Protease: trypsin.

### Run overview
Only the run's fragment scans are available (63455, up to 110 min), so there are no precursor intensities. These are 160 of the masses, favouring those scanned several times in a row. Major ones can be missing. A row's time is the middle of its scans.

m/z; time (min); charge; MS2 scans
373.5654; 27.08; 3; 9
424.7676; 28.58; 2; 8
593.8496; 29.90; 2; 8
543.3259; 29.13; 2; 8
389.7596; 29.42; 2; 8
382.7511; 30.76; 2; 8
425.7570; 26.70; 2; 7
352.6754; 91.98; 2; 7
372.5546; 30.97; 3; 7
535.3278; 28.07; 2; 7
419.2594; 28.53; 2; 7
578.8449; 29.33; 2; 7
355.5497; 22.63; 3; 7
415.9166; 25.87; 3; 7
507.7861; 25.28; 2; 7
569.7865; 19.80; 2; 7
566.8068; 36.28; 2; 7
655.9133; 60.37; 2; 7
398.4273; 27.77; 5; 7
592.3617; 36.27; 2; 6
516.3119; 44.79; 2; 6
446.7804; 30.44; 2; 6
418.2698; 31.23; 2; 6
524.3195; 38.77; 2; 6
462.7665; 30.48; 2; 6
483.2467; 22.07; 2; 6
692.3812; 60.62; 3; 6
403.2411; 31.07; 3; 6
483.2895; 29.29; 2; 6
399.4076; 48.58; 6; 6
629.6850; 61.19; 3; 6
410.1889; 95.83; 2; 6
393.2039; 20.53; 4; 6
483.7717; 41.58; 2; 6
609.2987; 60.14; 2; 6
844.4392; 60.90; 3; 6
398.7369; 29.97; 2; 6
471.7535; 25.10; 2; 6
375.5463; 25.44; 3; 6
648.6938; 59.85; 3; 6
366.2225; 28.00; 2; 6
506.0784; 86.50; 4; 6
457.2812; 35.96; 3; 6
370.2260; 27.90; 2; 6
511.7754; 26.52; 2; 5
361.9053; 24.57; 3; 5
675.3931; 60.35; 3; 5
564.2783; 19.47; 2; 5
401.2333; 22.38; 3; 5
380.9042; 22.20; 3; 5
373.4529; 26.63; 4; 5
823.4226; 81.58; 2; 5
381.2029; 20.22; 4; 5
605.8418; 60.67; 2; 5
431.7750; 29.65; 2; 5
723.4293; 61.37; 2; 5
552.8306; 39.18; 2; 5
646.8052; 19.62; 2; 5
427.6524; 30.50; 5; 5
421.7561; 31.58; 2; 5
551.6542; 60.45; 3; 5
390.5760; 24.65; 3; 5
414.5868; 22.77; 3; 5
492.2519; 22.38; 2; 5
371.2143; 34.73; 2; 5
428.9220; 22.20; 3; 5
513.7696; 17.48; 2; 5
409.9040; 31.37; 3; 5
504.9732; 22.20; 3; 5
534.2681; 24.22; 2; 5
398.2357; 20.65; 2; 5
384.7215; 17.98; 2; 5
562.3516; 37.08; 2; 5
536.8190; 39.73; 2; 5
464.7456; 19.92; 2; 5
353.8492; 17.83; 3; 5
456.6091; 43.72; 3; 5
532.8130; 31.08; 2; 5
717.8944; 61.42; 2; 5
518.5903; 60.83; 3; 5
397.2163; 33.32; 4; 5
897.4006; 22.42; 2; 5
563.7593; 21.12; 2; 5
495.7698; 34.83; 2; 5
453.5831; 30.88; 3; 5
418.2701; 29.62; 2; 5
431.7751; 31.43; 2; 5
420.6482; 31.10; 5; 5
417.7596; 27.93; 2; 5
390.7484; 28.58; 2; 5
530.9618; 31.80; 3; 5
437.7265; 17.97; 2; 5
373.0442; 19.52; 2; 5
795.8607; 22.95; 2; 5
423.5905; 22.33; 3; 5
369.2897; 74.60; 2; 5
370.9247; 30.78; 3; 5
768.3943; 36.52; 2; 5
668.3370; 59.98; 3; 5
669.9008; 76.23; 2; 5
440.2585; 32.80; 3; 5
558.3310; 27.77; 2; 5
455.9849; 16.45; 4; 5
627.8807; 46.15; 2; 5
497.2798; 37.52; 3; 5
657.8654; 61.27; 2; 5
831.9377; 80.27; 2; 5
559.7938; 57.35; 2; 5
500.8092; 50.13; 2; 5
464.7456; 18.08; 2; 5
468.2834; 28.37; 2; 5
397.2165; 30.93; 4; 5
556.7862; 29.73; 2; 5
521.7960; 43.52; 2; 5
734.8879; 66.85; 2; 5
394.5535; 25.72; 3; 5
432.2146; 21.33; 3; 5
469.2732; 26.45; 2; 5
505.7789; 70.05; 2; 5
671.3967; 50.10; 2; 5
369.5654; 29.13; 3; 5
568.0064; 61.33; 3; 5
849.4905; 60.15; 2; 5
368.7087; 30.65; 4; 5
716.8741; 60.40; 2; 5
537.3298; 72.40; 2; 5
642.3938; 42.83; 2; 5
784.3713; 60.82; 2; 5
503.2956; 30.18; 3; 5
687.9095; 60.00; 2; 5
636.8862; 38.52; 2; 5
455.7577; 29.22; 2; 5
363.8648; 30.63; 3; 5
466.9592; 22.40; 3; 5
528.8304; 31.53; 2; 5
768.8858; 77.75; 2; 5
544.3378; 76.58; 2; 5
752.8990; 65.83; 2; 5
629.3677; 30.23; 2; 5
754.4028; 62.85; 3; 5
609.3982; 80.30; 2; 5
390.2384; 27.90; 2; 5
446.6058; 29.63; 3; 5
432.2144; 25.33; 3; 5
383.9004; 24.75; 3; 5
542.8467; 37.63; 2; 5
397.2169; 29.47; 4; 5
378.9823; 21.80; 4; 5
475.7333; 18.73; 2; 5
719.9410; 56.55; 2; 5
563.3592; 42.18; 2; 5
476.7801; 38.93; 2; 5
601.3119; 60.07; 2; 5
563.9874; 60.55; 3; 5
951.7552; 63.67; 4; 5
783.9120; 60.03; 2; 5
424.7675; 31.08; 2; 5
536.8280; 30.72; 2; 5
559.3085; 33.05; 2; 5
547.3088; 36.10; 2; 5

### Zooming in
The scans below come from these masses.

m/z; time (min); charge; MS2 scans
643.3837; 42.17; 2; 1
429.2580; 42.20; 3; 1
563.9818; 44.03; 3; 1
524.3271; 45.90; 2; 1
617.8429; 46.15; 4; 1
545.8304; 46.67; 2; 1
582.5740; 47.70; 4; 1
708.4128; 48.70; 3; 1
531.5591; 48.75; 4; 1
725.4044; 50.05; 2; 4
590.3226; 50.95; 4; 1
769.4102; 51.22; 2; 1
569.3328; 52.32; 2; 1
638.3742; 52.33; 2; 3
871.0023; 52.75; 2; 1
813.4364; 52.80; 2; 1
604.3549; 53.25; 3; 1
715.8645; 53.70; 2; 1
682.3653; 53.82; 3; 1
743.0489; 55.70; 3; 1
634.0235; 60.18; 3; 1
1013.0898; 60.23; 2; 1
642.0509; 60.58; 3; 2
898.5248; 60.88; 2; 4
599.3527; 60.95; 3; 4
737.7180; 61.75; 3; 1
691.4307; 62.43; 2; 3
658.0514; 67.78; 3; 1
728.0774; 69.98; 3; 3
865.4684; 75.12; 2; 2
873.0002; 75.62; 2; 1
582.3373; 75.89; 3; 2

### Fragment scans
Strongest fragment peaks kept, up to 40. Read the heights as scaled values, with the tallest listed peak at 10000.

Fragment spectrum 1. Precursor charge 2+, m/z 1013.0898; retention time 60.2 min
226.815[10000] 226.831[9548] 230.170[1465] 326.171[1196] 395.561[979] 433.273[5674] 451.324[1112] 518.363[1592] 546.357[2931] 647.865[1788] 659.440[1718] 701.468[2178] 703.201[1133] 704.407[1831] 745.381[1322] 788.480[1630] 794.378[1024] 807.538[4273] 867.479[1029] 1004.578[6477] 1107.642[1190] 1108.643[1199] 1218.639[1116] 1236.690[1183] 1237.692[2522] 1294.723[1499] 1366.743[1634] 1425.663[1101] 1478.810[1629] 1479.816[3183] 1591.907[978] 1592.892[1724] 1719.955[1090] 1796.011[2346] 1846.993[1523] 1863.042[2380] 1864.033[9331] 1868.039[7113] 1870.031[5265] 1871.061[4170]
Putative peptide: (tmtpro)-QILEEANDVTK(tmtpro)R picked at isotope +1
Reliability: leaning
Ion assignments:
b1+	433.273
a2+	518.363
b2+	546.357
b3+	659.440
b4+	788.480
y4+	807.538
y7+	1107.642
y7+ iso1	1108.643
y8+	1236.690
y8+ iso1	1237.692
y10+	1478.810
y10+ iso1	1479.816
y11+	1591.907

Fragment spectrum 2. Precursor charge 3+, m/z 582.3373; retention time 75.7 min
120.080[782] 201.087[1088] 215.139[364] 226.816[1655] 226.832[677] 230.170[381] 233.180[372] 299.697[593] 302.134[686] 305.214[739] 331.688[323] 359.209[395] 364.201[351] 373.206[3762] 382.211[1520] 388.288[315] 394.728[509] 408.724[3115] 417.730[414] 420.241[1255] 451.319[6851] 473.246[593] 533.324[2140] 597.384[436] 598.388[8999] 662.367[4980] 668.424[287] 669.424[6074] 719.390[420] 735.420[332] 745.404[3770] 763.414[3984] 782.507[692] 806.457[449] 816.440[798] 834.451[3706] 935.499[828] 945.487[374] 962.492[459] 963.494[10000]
Putative peptide: (tmtpro)-DLETAEIAFK(tmtpro)
Reliability: confident
Ion assignments:
immonium F	120.080
int. AE	201.087
y2++	299.697
int. ETA	302.134
tag ion	305.214
b1+	420.241
y1+	451.319
b2+	533.324
y2+	598.388
b3+	662.367
y3+	669.424
a4+	735.420
b4-H2O+	745.404
b4+	763.414
y4+	782.507
a5+	806.457
b5-H2O+	816.440
b5+	834.451
a6+	935.499
b6-H2O+	945.487
b6+	963.494

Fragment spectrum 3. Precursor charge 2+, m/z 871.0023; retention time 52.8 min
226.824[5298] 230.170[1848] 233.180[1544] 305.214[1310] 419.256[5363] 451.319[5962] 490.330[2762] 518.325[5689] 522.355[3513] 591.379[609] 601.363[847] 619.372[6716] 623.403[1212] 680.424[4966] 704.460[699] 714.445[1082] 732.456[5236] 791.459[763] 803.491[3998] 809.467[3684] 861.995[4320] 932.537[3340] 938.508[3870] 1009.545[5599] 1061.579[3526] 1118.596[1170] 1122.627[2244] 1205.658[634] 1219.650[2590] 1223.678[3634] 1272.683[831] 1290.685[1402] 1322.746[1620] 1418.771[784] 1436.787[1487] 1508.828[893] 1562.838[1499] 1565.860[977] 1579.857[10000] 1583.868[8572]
Putative peptide: (tmtpro)-NVTLAEEGTAK(tmtpro)
Reliability: confident
Ion assignments:
tag ion	305.214
b1+	419.256
y1+	451.319
a2+	490.330
b2+	518.325
y2+	522.355
a3+	591.379
b3-H2O+	601.363
b3+	619.372
y3+	623.403
y4+	680.424
a4+	704.460
b4-H2O+	714.445
b4+	732.456
y5-H2O+	791.459
b5+	803.491
y5+	809.467
precursor-H2O++	861.995
b6+	932.537
y6+	938.508
y7+	1009.545
b7+	1061.579
b8+	1118.596
y8+	1122.627
y9-H2O+	1205.658
b9+	1219.650
y9+	1223.678
b10-H2O+	1272.683
b10+	1290.685
y10+	1322.746

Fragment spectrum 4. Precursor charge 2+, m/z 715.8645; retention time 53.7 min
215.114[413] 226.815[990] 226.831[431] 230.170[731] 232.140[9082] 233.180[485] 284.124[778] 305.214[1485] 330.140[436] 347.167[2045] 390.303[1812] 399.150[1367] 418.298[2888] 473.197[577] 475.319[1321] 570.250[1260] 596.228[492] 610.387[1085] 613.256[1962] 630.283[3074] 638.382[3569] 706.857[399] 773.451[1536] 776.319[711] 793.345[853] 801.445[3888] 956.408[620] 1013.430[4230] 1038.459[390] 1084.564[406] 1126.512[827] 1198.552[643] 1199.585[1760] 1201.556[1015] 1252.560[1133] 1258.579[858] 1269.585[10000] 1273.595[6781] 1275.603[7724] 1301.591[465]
Putative peptide: (tmtpro)-IGYYPGEDGR
Reliability: confident
Ion assignments:
y2-NH3+	215.114
y2+	232.140
int. PGE	284.124
tag ion	305.214
y3-NH3+	330.140
y3+	347.167
a1+	390.303
int. PGED	399.150
b1+	418.298
b2+	475.319
a3+	610.387
y6-NH3+	613.256
y6+	630.283
b3+	638.382
precursor-H2O++	706.857
a4+	773.451
y7-NH3+	776.319
y7+	793.345
b4+	801.445
y8+	956.408
y9+	1013.430
b7+	1084.564
b8+	1199.585

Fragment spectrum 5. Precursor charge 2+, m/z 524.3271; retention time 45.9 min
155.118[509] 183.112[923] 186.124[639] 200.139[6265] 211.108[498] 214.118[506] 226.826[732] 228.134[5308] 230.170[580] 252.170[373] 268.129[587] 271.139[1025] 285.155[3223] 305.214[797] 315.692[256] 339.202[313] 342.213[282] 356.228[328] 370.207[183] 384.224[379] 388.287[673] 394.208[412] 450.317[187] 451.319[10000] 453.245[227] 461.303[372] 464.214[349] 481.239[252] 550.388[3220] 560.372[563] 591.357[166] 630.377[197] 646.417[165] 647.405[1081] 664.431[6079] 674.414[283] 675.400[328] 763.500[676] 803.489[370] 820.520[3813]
Putative peptide: NIGVNVK(tmtpro)
Reliability: confident
Ion assignments:
int. VN-CO	186.124
a2+	200.139
b2-NH3+	211.108
int. VN	214.118
b2+	228.134
b3-NH3+	268.129
int. GVN	271.139
b3+	285.155
tag ion	305.214
a4+	356.228
int. GVNV	370.207
b4+	384.224
y1+	451.319
b5-NH3+	481.239
y2+	550.388
y3-H2O+	646.417
y3-NH3+	647.405
y3+	664.431
y4+	763.500
y5-NH3+	803.489
y5+	820.520

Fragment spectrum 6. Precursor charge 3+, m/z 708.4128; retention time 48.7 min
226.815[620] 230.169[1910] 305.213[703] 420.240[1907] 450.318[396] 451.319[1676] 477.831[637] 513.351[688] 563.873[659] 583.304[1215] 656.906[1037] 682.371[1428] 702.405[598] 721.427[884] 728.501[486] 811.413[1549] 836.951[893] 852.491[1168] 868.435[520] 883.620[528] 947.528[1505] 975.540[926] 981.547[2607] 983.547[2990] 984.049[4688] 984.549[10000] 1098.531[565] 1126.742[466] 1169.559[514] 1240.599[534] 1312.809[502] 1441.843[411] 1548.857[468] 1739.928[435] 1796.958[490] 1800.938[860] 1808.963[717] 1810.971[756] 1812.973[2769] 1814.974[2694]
Putative peptide: (tmtpro)-DYVEGETAAK(tmtpro)K(tmtpro)
Reliability: confident
Ion assignments:
tag ion	305.213
b1+	420.240
y1+	451.319
y3++	477.831
y4++	513.351
y5++	563.873
b2+	583.304
y7++	656.906
b3+	682.371
precursor-H2O+++	702.405
y8++	721.427
b4+	811.413
b10++	836.951
y10++	852.491
b5+	868.435
y2+	883.620
b7+	1098.531
y5+	1126.742
b8+	1169.559
b9+	1240.599
y7+	1312.809
y8+	1441.843

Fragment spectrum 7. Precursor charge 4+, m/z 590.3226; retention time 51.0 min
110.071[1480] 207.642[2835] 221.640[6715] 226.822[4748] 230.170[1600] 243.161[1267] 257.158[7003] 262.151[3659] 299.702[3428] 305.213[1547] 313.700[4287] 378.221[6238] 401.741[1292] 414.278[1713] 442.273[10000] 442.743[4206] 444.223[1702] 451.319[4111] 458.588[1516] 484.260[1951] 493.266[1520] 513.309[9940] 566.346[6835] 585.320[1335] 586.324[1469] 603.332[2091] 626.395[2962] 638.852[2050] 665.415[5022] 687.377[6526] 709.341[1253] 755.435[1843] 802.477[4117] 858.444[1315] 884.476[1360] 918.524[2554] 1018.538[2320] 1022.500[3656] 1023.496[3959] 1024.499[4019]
Putative peptide: (tmtpro)-HALEETPAFQQHVDK(tmtpro)
Reliability: confident
Ion assignments:
immonium H	110.071
b1++	221.640
b2++	257.158
tag ion	305.213
b3++	313.700
b4++	378.221
y4++	401.741
a1+	414.278
b1+	442.273
b5++	442.743
int. PAFQ	444.223
y1+	451.319
y9+++	458.588
b6-H2O++	484.260
b6++	493.266
b2+	513.309
y2+	566.346
y7++	603.332
b3+	626.395
y8++	638.852
y3+	665.415
y9++	687.377
int. PAFQQH	709.341
b4+	755.435
y4+	802.477
b5+	884.476

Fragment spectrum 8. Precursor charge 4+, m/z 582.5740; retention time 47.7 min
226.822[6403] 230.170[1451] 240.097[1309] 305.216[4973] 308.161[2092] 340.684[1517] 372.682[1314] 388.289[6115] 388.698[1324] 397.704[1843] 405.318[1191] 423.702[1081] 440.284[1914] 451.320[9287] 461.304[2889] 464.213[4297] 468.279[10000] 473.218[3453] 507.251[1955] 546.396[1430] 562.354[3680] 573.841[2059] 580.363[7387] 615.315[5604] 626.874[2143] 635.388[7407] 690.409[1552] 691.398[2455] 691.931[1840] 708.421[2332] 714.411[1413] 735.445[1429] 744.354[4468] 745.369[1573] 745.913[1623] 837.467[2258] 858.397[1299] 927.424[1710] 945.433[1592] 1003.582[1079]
Putative peptide: (tmtpro)-YM(ox)ENSLK(tmtpro)EQEK(tmtpro)
Reliability: confident
Ion assignments:
tag ion	305.216
a1+	440.284
y1+	451.320
b1+	468.279
int. LK(tmtpro)	546.396
y2-H2O+	562.354
y2+	580.363
b2+	615.315
y5-NH3++	626.874
y5++	635.388
y3-H2O+	690.409
y3-NH3+	691.398
y6++	691.931
y3+	708.421
y7++	735.445
b3+	744.354
b7++	745.913
y4+	837.467
b4+	858.397
b5-H2O+	927.424
b5+	945.433

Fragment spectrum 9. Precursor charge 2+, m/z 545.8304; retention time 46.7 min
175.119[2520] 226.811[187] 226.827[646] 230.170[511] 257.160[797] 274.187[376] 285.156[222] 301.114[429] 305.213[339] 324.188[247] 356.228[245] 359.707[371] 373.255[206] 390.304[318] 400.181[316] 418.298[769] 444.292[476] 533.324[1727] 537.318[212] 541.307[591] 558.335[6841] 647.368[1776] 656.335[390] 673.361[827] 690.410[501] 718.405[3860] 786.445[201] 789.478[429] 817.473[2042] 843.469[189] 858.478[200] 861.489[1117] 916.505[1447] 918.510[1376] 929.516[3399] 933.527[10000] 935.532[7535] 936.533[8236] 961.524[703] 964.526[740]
Putative peptide: (tmtpro)-IDNAVVR
Reliability: confident
Ion assignments:
y1+	175.119
y2-NH3+	257.160
y2+	274.187
int. NAV	285.156
int. DNA	301.114
tag ion	305.213
y3-NH3+	356.228
y3+	373.255
a1+	390.304
int. DNAV	400.181
b1+	418.298
y4+	444.292
b2+	533.324
precursor-NH3++	537.318
y5-NH3+	541.307
y5+	558.335
b3+	647.368
y6-NH3+	656.335
y6+	673.361
a4+	690.410
b4+	718.405
a5+	789.478
b5+	817.473

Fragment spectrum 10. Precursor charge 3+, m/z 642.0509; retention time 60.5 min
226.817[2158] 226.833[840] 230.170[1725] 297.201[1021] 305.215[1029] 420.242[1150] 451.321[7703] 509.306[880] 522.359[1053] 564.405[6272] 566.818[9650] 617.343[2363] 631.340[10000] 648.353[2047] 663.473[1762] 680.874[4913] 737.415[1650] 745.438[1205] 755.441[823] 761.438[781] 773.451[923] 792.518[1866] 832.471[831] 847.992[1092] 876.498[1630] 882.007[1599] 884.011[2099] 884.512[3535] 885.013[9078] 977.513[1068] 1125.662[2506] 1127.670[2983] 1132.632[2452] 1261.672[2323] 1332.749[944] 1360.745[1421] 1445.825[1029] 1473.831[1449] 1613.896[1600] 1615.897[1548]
Putative peptide: (tmtpro)-RELSINDEVIK(tmtpro)
Reliability: confident
Ion assignments:
tag ion	305.215
y1+	451.321
b6++	509.306
y2+	564.405
b7++	566.818
b8++	631.340
y3+	663.473
b9++	680.874
b10++	737.415
b4-NH3+	773.451
y4+	792.518
b7+	1132.632
b8+	1261.672
a9+	1332.749
b9+	1360.745
y10-H2O+	1445.825
b10+	1473.831

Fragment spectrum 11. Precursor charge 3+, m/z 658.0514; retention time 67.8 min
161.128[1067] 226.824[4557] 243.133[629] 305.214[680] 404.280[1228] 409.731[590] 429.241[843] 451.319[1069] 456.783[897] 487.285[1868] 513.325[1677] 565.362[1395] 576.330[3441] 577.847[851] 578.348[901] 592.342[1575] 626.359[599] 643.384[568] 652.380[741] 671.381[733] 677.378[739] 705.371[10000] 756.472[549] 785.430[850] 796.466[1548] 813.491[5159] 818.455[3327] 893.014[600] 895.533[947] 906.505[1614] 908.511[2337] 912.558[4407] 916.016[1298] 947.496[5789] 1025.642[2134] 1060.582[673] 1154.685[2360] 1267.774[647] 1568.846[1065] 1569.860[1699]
Putative peptide: none found

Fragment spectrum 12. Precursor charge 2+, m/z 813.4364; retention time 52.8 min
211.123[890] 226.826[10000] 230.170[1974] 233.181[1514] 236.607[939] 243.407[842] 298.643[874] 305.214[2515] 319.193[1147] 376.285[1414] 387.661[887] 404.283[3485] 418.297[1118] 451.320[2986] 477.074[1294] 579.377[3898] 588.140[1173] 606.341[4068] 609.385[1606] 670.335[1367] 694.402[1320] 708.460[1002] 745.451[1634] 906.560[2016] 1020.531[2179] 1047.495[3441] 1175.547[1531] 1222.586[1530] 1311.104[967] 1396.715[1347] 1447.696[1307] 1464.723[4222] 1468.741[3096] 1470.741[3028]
Putative peptide: (tmtpro)-VSDYYDQK(tmtpro)
Reliability: confident
Ion assignments:
tag ion	305.214
a1+	376.285
b1+	404.283
y1+	451.320
y2+	579.377
b3+	606.341
y3+	694.402
y5+	1020.531
b6+	1047.495
b7+	1175.547
y7+	1222.586

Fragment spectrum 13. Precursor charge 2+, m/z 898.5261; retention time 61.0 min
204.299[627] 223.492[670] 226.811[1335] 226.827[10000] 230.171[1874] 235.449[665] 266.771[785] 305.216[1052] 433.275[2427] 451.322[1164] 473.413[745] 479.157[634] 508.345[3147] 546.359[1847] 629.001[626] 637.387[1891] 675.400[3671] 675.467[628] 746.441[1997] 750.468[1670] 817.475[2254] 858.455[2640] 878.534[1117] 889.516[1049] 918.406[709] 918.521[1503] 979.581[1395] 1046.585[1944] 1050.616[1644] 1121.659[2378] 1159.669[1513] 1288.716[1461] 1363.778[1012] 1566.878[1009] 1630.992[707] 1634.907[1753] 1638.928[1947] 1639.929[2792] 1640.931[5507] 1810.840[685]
Putative peptide: (tmtpro)-QLEAATQLEGK(tmtpro)
Reliability: confident
Ion assignments:
tag ion	305.216
b1+	433.275
y1+	451.322
y2+	508.345
b2+	546.359
y3+	637.387
b3+	675.400
b4+	746.441
y4+	750.468
b5+	817.475
y5+	878.534
precursor-H2O++	889.516
b6+	918.521
y6+	979.581
b7+	1046.585
y7+	1050.616
y8+	1121.659
b8+	1159.669
b9+	1288.716
y10+	1363.778

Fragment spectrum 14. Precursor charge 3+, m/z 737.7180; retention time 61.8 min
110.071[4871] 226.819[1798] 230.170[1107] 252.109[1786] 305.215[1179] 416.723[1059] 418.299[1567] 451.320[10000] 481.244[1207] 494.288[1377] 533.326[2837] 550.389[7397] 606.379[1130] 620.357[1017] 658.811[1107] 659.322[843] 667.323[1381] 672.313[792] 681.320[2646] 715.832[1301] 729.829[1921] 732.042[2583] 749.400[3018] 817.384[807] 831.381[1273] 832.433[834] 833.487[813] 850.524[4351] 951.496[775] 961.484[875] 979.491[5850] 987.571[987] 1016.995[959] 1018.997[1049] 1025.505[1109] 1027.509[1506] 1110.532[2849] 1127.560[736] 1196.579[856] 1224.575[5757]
Putative peptide: (tmtpro)-LDSETEMNHNWVK(tmtpro)
Reliability: confident
Ion assignments:
immonium H	110.071
int. NH	252.109
tag ion	305.215
b1+	418.299
y1+	451.320
y5++	494.288
b2+	533.326
y2+	550.389
b3+	620.357
b9-H2O++	672.313
b9++	681.320
b10-NH3++	729.829
precursor-NH3+++	732.042
b4+	749.400
b11++	831.381
b5-H2O+	832.433
y4-NH3+	833.487
a6+	951.496
b6-H2O+	961.484
b6+	979.491
y5+	987.571
b7+	1110.532
a8+	1196.579
b8+	1224.575

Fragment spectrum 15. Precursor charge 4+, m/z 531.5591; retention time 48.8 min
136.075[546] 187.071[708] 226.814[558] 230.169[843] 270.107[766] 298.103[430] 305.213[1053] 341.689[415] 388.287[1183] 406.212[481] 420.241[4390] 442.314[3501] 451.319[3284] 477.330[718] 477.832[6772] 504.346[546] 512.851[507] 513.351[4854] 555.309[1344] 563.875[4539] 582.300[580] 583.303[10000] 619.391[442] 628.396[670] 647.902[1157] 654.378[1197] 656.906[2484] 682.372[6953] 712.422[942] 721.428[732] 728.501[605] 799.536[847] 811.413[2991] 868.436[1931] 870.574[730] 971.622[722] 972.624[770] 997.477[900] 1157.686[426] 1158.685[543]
The same neutral mass as scan 6, in a different charge state and at about the same time. Recurring here: that scan's b4+, b5+, y1+, y3++, y4++, y5++, y7++ and y8++.
Putative peptide: (tmtpro)-DYVEGETAAK(tmtpro)K(tmtpro)
Reliability: confident
Ion assignments:
immonium Y	136.075
int. EG	187.071
tag ion	305.213
b1+	420.241
y2++	442.314
y1+	451.319
y3++	477.832
int. AK(tmtpro)	504.346
y4++	513.351
a2+	555.309
y5++	563.875
b2+	583.303
y6-H2O++	619.391
y6++	628.396
y7-H2O++	647.902
a3+	654.378
y7++	656.906
b3+	682.372
y8-H2O++	712.422
y8++	721.428
b4+	811.413
b5+	868.436
b6+	997.477

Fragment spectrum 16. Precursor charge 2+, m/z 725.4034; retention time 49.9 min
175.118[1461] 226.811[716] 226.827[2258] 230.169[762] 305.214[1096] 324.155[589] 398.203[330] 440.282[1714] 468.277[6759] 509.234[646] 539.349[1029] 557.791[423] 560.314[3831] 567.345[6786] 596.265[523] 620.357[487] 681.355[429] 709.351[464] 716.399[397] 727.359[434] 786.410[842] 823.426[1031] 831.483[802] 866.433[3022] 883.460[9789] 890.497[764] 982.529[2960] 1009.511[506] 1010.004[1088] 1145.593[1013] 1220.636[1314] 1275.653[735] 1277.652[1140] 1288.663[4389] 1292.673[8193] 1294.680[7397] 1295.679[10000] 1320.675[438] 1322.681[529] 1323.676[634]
Putative peptide: (tmtpro)-YVPPEGQSLR
Reliability: confident
Ion assignments:
y1+	175.118
tag ion	305.214
int. PPE	324.155
a1+	440.282
b1+	468.277
int. PPEGQ	509.234
a2+	539.349
y5+	560.314
b2+	567.345
int. PPEGQS	596.265
precursor-H2O++	716.399
y7+	786.410
y8-NH3+	866.433
y8+	883.460
b5+	890.497
y9+	982.529

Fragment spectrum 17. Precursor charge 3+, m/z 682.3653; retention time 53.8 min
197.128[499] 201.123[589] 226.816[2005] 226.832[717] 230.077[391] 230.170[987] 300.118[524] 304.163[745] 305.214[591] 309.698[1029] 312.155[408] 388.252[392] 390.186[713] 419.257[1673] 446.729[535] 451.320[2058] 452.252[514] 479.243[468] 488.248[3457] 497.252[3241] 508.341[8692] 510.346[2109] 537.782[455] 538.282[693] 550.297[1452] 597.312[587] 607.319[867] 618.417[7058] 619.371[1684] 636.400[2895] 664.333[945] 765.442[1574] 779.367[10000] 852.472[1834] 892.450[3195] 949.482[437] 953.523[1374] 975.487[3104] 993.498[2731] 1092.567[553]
Putative peptide: (tmtpro)-NMGGDITVTSEQGK(tmtpro)
Reliability: confident
Ion assignments:
int. TV	201.123
int. GGD	230.077
tag ion	305.214
b1+	419.257
y1+	451.320
y2+	508.341
b2+	550.297
b3+	607.319
y3-NH3+	619.371
y3+	636.400
y4+	765.442
b5+	779.367
y5+	852.472
b6+	892.450
y6+	953.523
b7-H2O+	975.487
b7+	993.498
b8+	1092.567

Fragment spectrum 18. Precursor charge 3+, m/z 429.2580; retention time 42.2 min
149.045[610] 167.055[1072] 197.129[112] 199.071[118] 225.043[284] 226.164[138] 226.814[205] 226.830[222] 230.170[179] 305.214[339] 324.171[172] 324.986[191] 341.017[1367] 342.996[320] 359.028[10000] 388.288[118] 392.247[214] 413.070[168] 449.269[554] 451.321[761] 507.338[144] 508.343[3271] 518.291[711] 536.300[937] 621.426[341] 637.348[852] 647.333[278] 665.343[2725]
Putative peptide: (tmtpro)-SGSELGK(tmtpro)
Reliability: confident
Ion assignments:
y1++	226.164
tag ion	305.214
b1+	392.247
b2+	449.269
y1+	451.321
y2+	508.343
b3-H2O+	518.291
b3+	536.300
y3+	621.426
a4+	637.348
b4-H2O+	647.333
b4+	665.343

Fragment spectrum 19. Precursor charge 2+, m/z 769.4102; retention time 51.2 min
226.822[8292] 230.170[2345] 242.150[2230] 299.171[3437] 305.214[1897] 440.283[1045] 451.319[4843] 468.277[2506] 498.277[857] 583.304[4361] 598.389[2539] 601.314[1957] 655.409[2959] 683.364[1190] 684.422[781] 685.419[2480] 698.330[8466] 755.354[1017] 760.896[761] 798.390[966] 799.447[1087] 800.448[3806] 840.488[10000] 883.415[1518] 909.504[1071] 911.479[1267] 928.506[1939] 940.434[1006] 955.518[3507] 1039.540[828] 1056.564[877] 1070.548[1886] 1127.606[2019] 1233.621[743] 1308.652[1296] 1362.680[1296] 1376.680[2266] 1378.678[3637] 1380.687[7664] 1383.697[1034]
Putative peptide: (tmtpro)-YDN(deam)GQGFK(tmtpro)
Reliability: confident
Ion assignments:
tag ion	305.214
a1+	440.283
y1+	451.319
b1+	468.277
b2+	583.304
y2+	598.389
y3+	655.409
b3+	698.330
b4+	755.354
precursor-NH3++	760.896
y5+	840.488
b5+	883.415
b6+	940.434
y6+	955.518
y7+	1070.548

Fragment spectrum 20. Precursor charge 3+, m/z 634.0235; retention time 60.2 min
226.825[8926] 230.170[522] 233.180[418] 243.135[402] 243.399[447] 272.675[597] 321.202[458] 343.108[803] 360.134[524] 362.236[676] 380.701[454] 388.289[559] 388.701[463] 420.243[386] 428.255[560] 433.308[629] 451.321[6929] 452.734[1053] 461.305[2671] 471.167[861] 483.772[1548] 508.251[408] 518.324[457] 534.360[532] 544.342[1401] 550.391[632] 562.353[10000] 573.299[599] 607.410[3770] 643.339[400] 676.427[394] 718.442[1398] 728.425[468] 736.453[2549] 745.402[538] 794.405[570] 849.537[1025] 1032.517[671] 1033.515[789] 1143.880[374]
Putative peptide: none found

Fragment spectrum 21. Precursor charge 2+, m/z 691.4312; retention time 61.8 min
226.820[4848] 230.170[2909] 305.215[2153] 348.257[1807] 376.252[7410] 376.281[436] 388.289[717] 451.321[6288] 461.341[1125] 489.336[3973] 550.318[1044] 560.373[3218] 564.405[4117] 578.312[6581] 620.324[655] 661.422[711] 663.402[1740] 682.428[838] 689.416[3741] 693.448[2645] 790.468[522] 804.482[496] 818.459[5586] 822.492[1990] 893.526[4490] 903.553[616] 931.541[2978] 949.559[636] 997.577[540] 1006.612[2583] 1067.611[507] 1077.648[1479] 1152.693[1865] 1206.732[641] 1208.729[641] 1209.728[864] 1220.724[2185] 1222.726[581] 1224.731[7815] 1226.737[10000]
Putative peptide: (tmtpro)-AIAEELK(tmtpro)
Reliability: tentative
Also possible: (tmtpro)-AIAELEK(tmtpro) - doubtful; (tmtpro)-ALAEIEK(tmtpro) - doubtful
Ion assignments under the best match:
tag ion	305.215
a1+	348.257
b1+	376.252
y1+	451.321
a2+	461.341
b2+	489.336
b3+	560.373
y2+	564.405
a4+	661.422
precursor-H2O++	682.428
b4+	689.416
y3+	693.448
a5+	790.468
y4-H2O+	804.482
b5+	818.459
y4+	822.492
y5+	893.526
a6+	903.553
b6+	931.541
y6+	1006.612

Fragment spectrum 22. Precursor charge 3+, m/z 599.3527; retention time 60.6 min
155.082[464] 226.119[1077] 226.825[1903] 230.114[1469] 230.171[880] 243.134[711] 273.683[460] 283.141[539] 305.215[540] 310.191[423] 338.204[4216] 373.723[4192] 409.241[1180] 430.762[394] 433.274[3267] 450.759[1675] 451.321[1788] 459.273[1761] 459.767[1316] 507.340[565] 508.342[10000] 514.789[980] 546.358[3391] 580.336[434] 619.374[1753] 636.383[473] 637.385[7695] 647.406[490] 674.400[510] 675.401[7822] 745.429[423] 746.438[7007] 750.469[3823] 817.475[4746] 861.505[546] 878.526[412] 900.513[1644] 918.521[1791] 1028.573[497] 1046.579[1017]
Same neutral mass as scan 13, at another charge and at about the same time. Shared peaks include scan 13's b5+, b6+, b7+, y1+, y2+, y3+, y4+ and y5+.
Putative peptide: (tmtpro)-QLEAATQLEGK(tmtpro)
Reliability: confident
Ion assignments:
int. TQ	230.114
int. LE	243.134
tag ion	305.215
y3-H2O++	310.191
y5-H2O++	430.762
b1+	433.274
y1+	451.321
y2+	508.342
b2+	546.358
y3-H2O+	619.374
y3+	637.385
a3+	647.406
b3+	675.401
b4+	746.438
y4+	750.469
b5+	817.475
y5-NH3+	861.505
y5+	878.526
b6-H2O+	900.513
b6+	918.521
b7-H2O+	1028.573
b7+	1046.579

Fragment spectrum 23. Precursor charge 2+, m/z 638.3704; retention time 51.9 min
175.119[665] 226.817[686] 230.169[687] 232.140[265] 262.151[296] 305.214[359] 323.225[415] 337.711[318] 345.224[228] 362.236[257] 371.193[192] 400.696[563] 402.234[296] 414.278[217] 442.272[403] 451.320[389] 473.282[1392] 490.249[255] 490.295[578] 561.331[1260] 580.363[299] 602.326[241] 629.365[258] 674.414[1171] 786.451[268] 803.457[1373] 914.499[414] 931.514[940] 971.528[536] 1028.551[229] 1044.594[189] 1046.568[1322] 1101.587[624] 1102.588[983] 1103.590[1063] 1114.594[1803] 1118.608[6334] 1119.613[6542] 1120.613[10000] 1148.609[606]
Putative peptide: (tmtpro)-GGAALEQLGR
Reliability: confident
Ion assignments:
y1+	175.119
y2+	232.140
tag ion	305.214
y3+	345.224
b1+	362.236
int. LEQ	371.193
y4+	473.282
b3+	490.295
b4+	561.331
y5+	602.326
precursor-H2O++	629.365
b5+	674.414
y7+	786.451
b6+	803.457
y9+	914.499
b7+	931.514
b8+	1044.594

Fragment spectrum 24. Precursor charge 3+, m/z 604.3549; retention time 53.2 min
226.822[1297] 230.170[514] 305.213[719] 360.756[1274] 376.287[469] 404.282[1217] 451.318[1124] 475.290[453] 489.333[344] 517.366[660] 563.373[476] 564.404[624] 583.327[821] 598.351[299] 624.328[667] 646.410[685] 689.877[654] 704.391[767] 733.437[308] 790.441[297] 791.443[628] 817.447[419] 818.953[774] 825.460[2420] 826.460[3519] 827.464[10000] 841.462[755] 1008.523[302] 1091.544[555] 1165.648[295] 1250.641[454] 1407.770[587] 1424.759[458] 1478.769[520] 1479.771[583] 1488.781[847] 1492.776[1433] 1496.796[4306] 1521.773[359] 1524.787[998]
Putative peptide: (tmtpro)-VLESENDRLK(tmtpro)
Reliability: confident
Ion assignments:
tag ion	305.213
y3++	360.756
a1+	376.287
b1+	404.282
y1+	451.318
y5++	475.290
b2+	517.366
y2+	564.404
y7++	583.327
precursor-H2O+++	598.351
b8++	624.328
b3+	646.410
y9++	704.391
b4+	733.437
b7+	1091.544
y7+	1165.648
y9+	1407.770

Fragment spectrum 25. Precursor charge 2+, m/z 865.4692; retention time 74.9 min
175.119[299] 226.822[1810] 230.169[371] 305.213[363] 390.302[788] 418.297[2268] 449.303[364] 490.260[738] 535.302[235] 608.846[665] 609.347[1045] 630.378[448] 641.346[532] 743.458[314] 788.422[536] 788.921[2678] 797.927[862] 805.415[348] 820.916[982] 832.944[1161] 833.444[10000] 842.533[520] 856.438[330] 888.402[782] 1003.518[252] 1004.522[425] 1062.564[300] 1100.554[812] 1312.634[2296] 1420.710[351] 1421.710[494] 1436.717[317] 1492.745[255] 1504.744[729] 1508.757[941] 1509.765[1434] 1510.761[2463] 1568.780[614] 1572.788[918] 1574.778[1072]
Putative peptide: (tmtpro)-LPDLVPGEDVTDR
Reliability: confident
Ion assignments:
y1+	175.119
tag ion	305.213
a1+	390.302
b1+	418.297
y4+	490.260
b3+	630.378
b4+	743.458
b5+	842.533
y8+	888.402
y10+	1100.554
y12+	1312.634

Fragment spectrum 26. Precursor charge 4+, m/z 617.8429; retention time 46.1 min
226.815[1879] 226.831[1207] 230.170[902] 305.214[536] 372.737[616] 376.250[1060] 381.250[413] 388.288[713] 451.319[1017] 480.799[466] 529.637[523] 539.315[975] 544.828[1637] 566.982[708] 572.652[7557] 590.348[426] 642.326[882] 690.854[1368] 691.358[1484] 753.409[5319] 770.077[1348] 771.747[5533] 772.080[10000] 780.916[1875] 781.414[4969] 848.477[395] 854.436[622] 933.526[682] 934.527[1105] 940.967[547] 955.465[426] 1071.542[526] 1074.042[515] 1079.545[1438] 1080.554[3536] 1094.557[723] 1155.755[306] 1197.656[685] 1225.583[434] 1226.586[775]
Putative peptide: (tmtpro)-AYVDERNLDQAQPGRK(tmtpro)
Reliability: fairly confident
Ion assignments:
tag ion	305.214
y4-NH3++	372.737
b1+	376.250
y4++	381.250
y1+	451.319
y6++	480.799
y11+++	529.637
b2+	539.315
y7++	544.828
y12+++	572.652
b9++	690.854
b9++ iso1	691.358
b4+	753.409
b12++	854.436

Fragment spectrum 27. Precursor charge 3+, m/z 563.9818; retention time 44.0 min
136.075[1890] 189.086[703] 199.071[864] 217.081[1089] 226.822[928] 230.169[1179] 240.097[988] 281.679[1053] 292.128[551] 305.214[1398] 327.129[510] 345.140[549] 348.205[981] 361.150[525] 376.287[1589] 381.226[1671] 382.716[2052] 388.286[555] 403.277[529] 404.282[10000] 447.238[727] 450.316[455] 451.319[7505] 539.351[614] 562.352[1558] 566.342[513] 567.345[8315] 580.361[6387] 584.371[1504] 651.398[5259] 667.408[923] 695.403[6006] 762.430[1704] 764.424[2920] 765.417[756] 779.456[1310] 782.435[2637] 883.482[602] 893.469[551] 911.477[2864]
Putative peptide: (tmtpro)-VYQSEQAEK(tmtpro)
Reliability: confident
Ion assignments:
immonium Y	136.075
int. SE-CO	189.086
int. SE-H2O	199.071
int. SE	217.081
y2-H2O++	281.679
int. YQ	292.128
tag ion	305.214
int. QSE-H2O	327.129
int. QSE	345.140
a1+	376.287
y4-H2O++	381.226
b1+	404.282
y1+	451.319
a2+	539.351
y2-H2O+	562.352
b2+	567.345
y2+	580.361
y3+	651.398
a3+	667.408
b3+	695.403
y4-NH3+	762.430
b4-H2O+	764.424
y4+	779.456
b4+	782.435
a5+	883.482
b5-H2O+	893.469
b5+	911.477

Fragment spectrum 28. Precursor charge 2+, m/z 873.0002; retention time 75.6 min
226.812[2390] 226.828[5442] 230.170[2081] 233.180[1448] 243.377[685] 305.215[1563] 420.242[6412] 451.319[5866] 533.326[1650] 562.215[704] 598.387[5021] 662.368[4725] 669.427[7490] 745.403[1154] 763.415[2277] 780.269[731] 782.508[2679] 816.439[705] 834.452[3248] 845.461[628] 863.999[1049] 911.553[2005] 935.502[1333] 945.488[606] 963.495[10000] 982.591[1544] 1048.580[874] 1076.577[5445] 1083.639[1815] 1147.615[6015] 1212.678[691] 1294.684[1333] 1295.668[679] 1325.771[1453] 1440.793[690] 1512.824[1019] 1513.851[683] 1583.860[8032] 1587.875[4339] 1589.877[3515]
Same neutral mass as scan 2, in a different charge state and at about the same time. The peaks in common include that scan's b3+, b4+, b5+, b6+, y1+, y2+, y3+ and y4+.
Putative peptide: (tmtpro)-DLETAEIAFK(tmtpro)
Reliability: confident
Ion assignments:
tag ion	305.215
b1+	420.242
y1+	451.319
b2+	533.326
y2+	598.387
b3+	662.368
y3+	669.427
b4-H2O+	745.403
b4+	763.415
y4+	782.508
b5-H2O+	816.439
b5+	834.452
precursor-H2O++	863.999
y5+	911.553
a6+	935.502
b6-H2O+	945.488
b6+	963.495
y6+	982.591
a7+	1048.580
b7+	1076.577
y7+	1083.639
b8+	1147.615
y8+	1212.678
b9+	1294.684
y9+	1325.771

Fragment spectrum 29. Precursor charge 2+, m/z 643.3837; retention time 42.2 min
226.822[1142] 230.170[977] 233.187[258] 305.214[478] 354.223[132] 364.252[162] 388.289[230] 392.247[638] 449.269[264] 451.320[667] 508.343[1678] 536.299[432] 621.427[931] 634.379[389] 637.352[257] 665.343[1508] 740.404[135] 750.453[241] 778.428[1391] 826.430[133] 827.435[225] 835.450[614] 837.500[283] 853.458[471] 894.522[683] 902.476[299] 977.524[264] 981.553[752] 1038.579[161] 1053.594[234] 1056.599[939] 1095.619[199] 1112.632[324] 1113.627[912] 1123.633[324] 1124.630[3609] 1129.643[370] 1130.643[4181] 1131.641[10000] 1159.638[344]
Same neutral mass as scan 18, at another charge and at about the same time. Shared peaks include that scan's b1+, b2+, b3+, b4+, y1+, y2+ and y3+.
Putative peptide: (tmtpro)-SGSELGK(tmtpro)
Reliability: confident
Ion assignments:
tag ion	305.214
a1+	364.252
b1+	392.247
b2+	449.269
y1+	451.320
y2+	508.343
b3+	536.299
y3+	621.427
precursor-H2O++	634.379
a4+	637.352
b4+	665.343
b5+	778.428
b6+	835.450
y5+	837.500
y6+	894.522

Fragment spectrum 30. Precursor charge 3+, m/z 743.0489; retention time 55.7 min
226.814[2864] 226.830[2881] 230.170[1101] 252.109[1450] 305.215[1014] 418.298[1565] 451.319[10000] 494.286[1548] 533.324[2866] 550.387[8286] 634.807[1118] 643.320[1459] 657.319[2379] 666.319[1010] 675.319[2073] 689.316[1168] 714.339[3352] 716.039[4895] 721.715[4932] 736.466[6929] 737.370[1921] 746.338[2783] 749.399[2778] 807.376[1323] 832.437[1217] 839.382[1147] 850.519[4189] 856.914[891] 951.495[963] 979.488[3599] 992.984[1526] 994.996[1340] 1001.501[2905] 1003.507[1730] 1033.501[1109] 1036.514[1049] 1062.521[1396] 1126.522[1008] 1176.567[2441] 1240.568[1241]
Compared with scan 14, this peptide measures about 15.99 Da heavier. Recurring here: scan 14's b1+, b2+, b4+, b6+, y1+, y2+ and y5++. Shifted by that mass, divided by the ion's charge: scan 14's b7+ to 1126.522, b8+ to 1240.568, b9++ to 689.316, b11++ to 839.382.
Putative peptide: (tmtpro)-LDSETEM(ox)NHNWVK(tmtpro)
Reliability: confident
Ion assignments:
int. NH	252.109
tag ion	305.215
b1+	418.298
y1+	451.319
y5++	494.286
b2+	533.324
y2+	550.387
b9++	689.316
precursor-CH4SO+++	721.715
y3+	736.466
precursor-NH3+++	737.370
b10++	746.338
b4+	749.399
b5-H2O+	832.437
b11++	839.382
a6+	951.495
b6+	979.488
b7-CH4SO+	1062.521
b7+	1126.522
b8-CH4SO+	1176.567
b8+	1240.568

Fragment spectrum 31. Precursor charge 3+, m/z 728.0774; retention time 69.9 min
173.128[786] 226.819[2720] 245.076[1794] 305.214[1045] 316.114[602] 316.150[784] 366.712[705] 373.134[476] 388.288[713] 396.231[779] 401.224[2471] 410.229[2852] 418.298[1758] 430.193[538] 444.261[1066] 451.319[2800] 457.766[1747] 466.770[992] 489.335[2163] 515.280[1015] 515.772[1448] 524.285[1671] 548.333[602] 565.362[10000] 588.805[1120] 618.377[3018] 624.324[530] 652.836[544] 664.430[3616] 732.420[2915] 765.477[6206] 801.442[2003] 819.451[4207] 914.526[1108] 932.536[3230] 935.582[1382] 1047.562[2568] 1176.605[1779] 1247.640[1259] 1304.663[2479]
Putative peptide: (tmtpro)-LAENSLDEAGITVNK(tmtpro)
Reliability: confident
Ion assignments:
int. DE	245.076
tag ion	305.214
int. DEA	316.114
int. SLD	316.150
int. DEAG	373.134
b1+	418.298
int. NSLD	430.193
y1+	451.319
b2+	489.335
y2-NH3+	548.333
y2+	565.362
b3+	618.377
y3+	664.430
b4+	732.420
y4+	765.477
b5-H2O+	801.442
b5+	819.451
b6-H2O+	914.526
b6+	932.536
y6+	935.582
b7+	1047.562
b8+	1176.605
b9+	1247.640
b10+	1304.663

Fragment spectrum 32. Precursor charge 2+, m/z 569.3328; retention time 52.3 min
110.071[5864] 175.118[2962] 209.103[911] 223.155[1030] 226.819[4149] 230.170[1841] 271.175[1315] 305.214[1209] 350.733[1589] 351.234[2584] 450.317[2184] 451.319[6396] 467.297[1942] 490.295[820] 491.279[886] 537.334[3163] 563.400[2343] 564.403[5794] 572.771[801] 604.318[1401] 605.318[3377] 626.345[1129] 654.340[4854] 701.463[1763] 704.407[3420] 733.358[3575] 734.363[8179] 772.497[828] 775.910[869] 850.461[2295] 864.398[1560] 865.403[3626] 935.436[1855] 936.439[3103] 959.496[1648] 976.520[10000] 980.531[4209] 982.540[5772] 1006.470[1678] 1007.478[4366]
Putative peptide: (tmtpro)-EGYPVLR
Reliability: leaning
Ion assignments:
y1+	175.118
y2-NH3+	271.175
tag ion	305.214
y4-NH3+	467.297
b2+	491.279
a3+	626.345
b3+	654.340
y6+	704.407
b5+	850.461

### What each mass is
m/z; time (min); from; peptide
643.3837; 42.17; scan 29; (tmtpro)-SGSELGK(tmtpro)
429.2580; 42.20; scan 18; (tmtpro)-SGSELGK(tmtpro)
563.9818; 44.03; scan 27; (tmtpro)-VYQSEQAEK(tmtpro)
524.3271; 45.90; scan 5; NIGVNVK(tmtpro)
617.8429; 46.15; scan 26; (tmtpro)-AYVDERNLDQAQPGRK(tmtpro)
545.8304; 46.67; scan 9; (tmtpro)-IDNAVVR
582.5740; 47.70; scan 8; (tmtpro)-YM(ox)ENSLK(tmtpro)EQEK(tmtpro)
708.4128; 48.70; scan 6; (tmtpro)-DYVEGETAAK(tmtpro)K(tmtpro)
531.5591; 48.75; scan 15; (tmtpro)-DYVEGETAAK(tmtpro)K(tmtpro)
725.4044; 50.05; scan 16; (tmtpro)-YVPPEGQSLR
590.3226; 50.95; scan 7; (tmtpro)-HALEETPAFQQHVDK(tmtpro)
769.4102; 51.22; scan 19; (tmtpro)-YDN(deam)GQGFK(tmtpro)
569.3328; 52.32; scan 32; (tmtpro)-EGYPVLR (uncertain)
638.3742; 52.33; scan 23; (tmtpro)-GGAALEQLGR
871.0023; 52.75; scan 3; (tmtpro)-NVTLAEEGTAK(tmtpro)
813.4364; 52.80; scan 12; (tmtpro)-VSDYYDQK(tmtpro)
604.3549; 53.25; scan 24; (tmtpro)-VLESENDRLK(tmtpro)
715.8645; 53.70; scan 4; (tmtpro)-IGYYPGEDGR
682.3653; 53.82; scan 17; (tmtpro)-NMGGDITVTSEQGK(tmtpro)
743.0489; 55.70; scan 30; (tmtpro)-LDSETEM(ox)NHNWVK(tmtpro)
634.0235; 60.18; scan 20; unlabelled
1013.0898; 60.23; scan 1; (tmtpro)-QILEEANDVTK(tmtpro)R picked at isotope +1 (uncertain)
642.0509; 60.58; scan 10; (tmtpro)-RELSINDEVIK(tmtpro)
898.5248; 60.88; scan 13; (tmtpro)-QLEAATQLEGK(tmtpro)
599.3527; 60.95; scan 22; (tmtpro)-QLEAATQLEGK(tmtpro)
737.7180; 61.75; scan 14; (tmtpro)-LDSETEMNHNWVK(tmtpro)
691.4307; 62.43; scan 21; (tmtpro)-AIAEELK(tmtpro) (only a guess)
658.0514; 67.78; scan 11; unlabelled
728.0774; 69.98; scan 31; (tmtpro)-LAENSLDEAGITVNK(tmtpro)
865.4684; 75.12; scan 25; (tmtpro)-LPDLVPGEDVTDR
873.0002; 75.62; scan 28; (tmtpro)-DLETAEIAFK(tmtpro)
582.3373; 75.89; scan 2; (tmtpro)-DLETAEIAFK(tmtpro)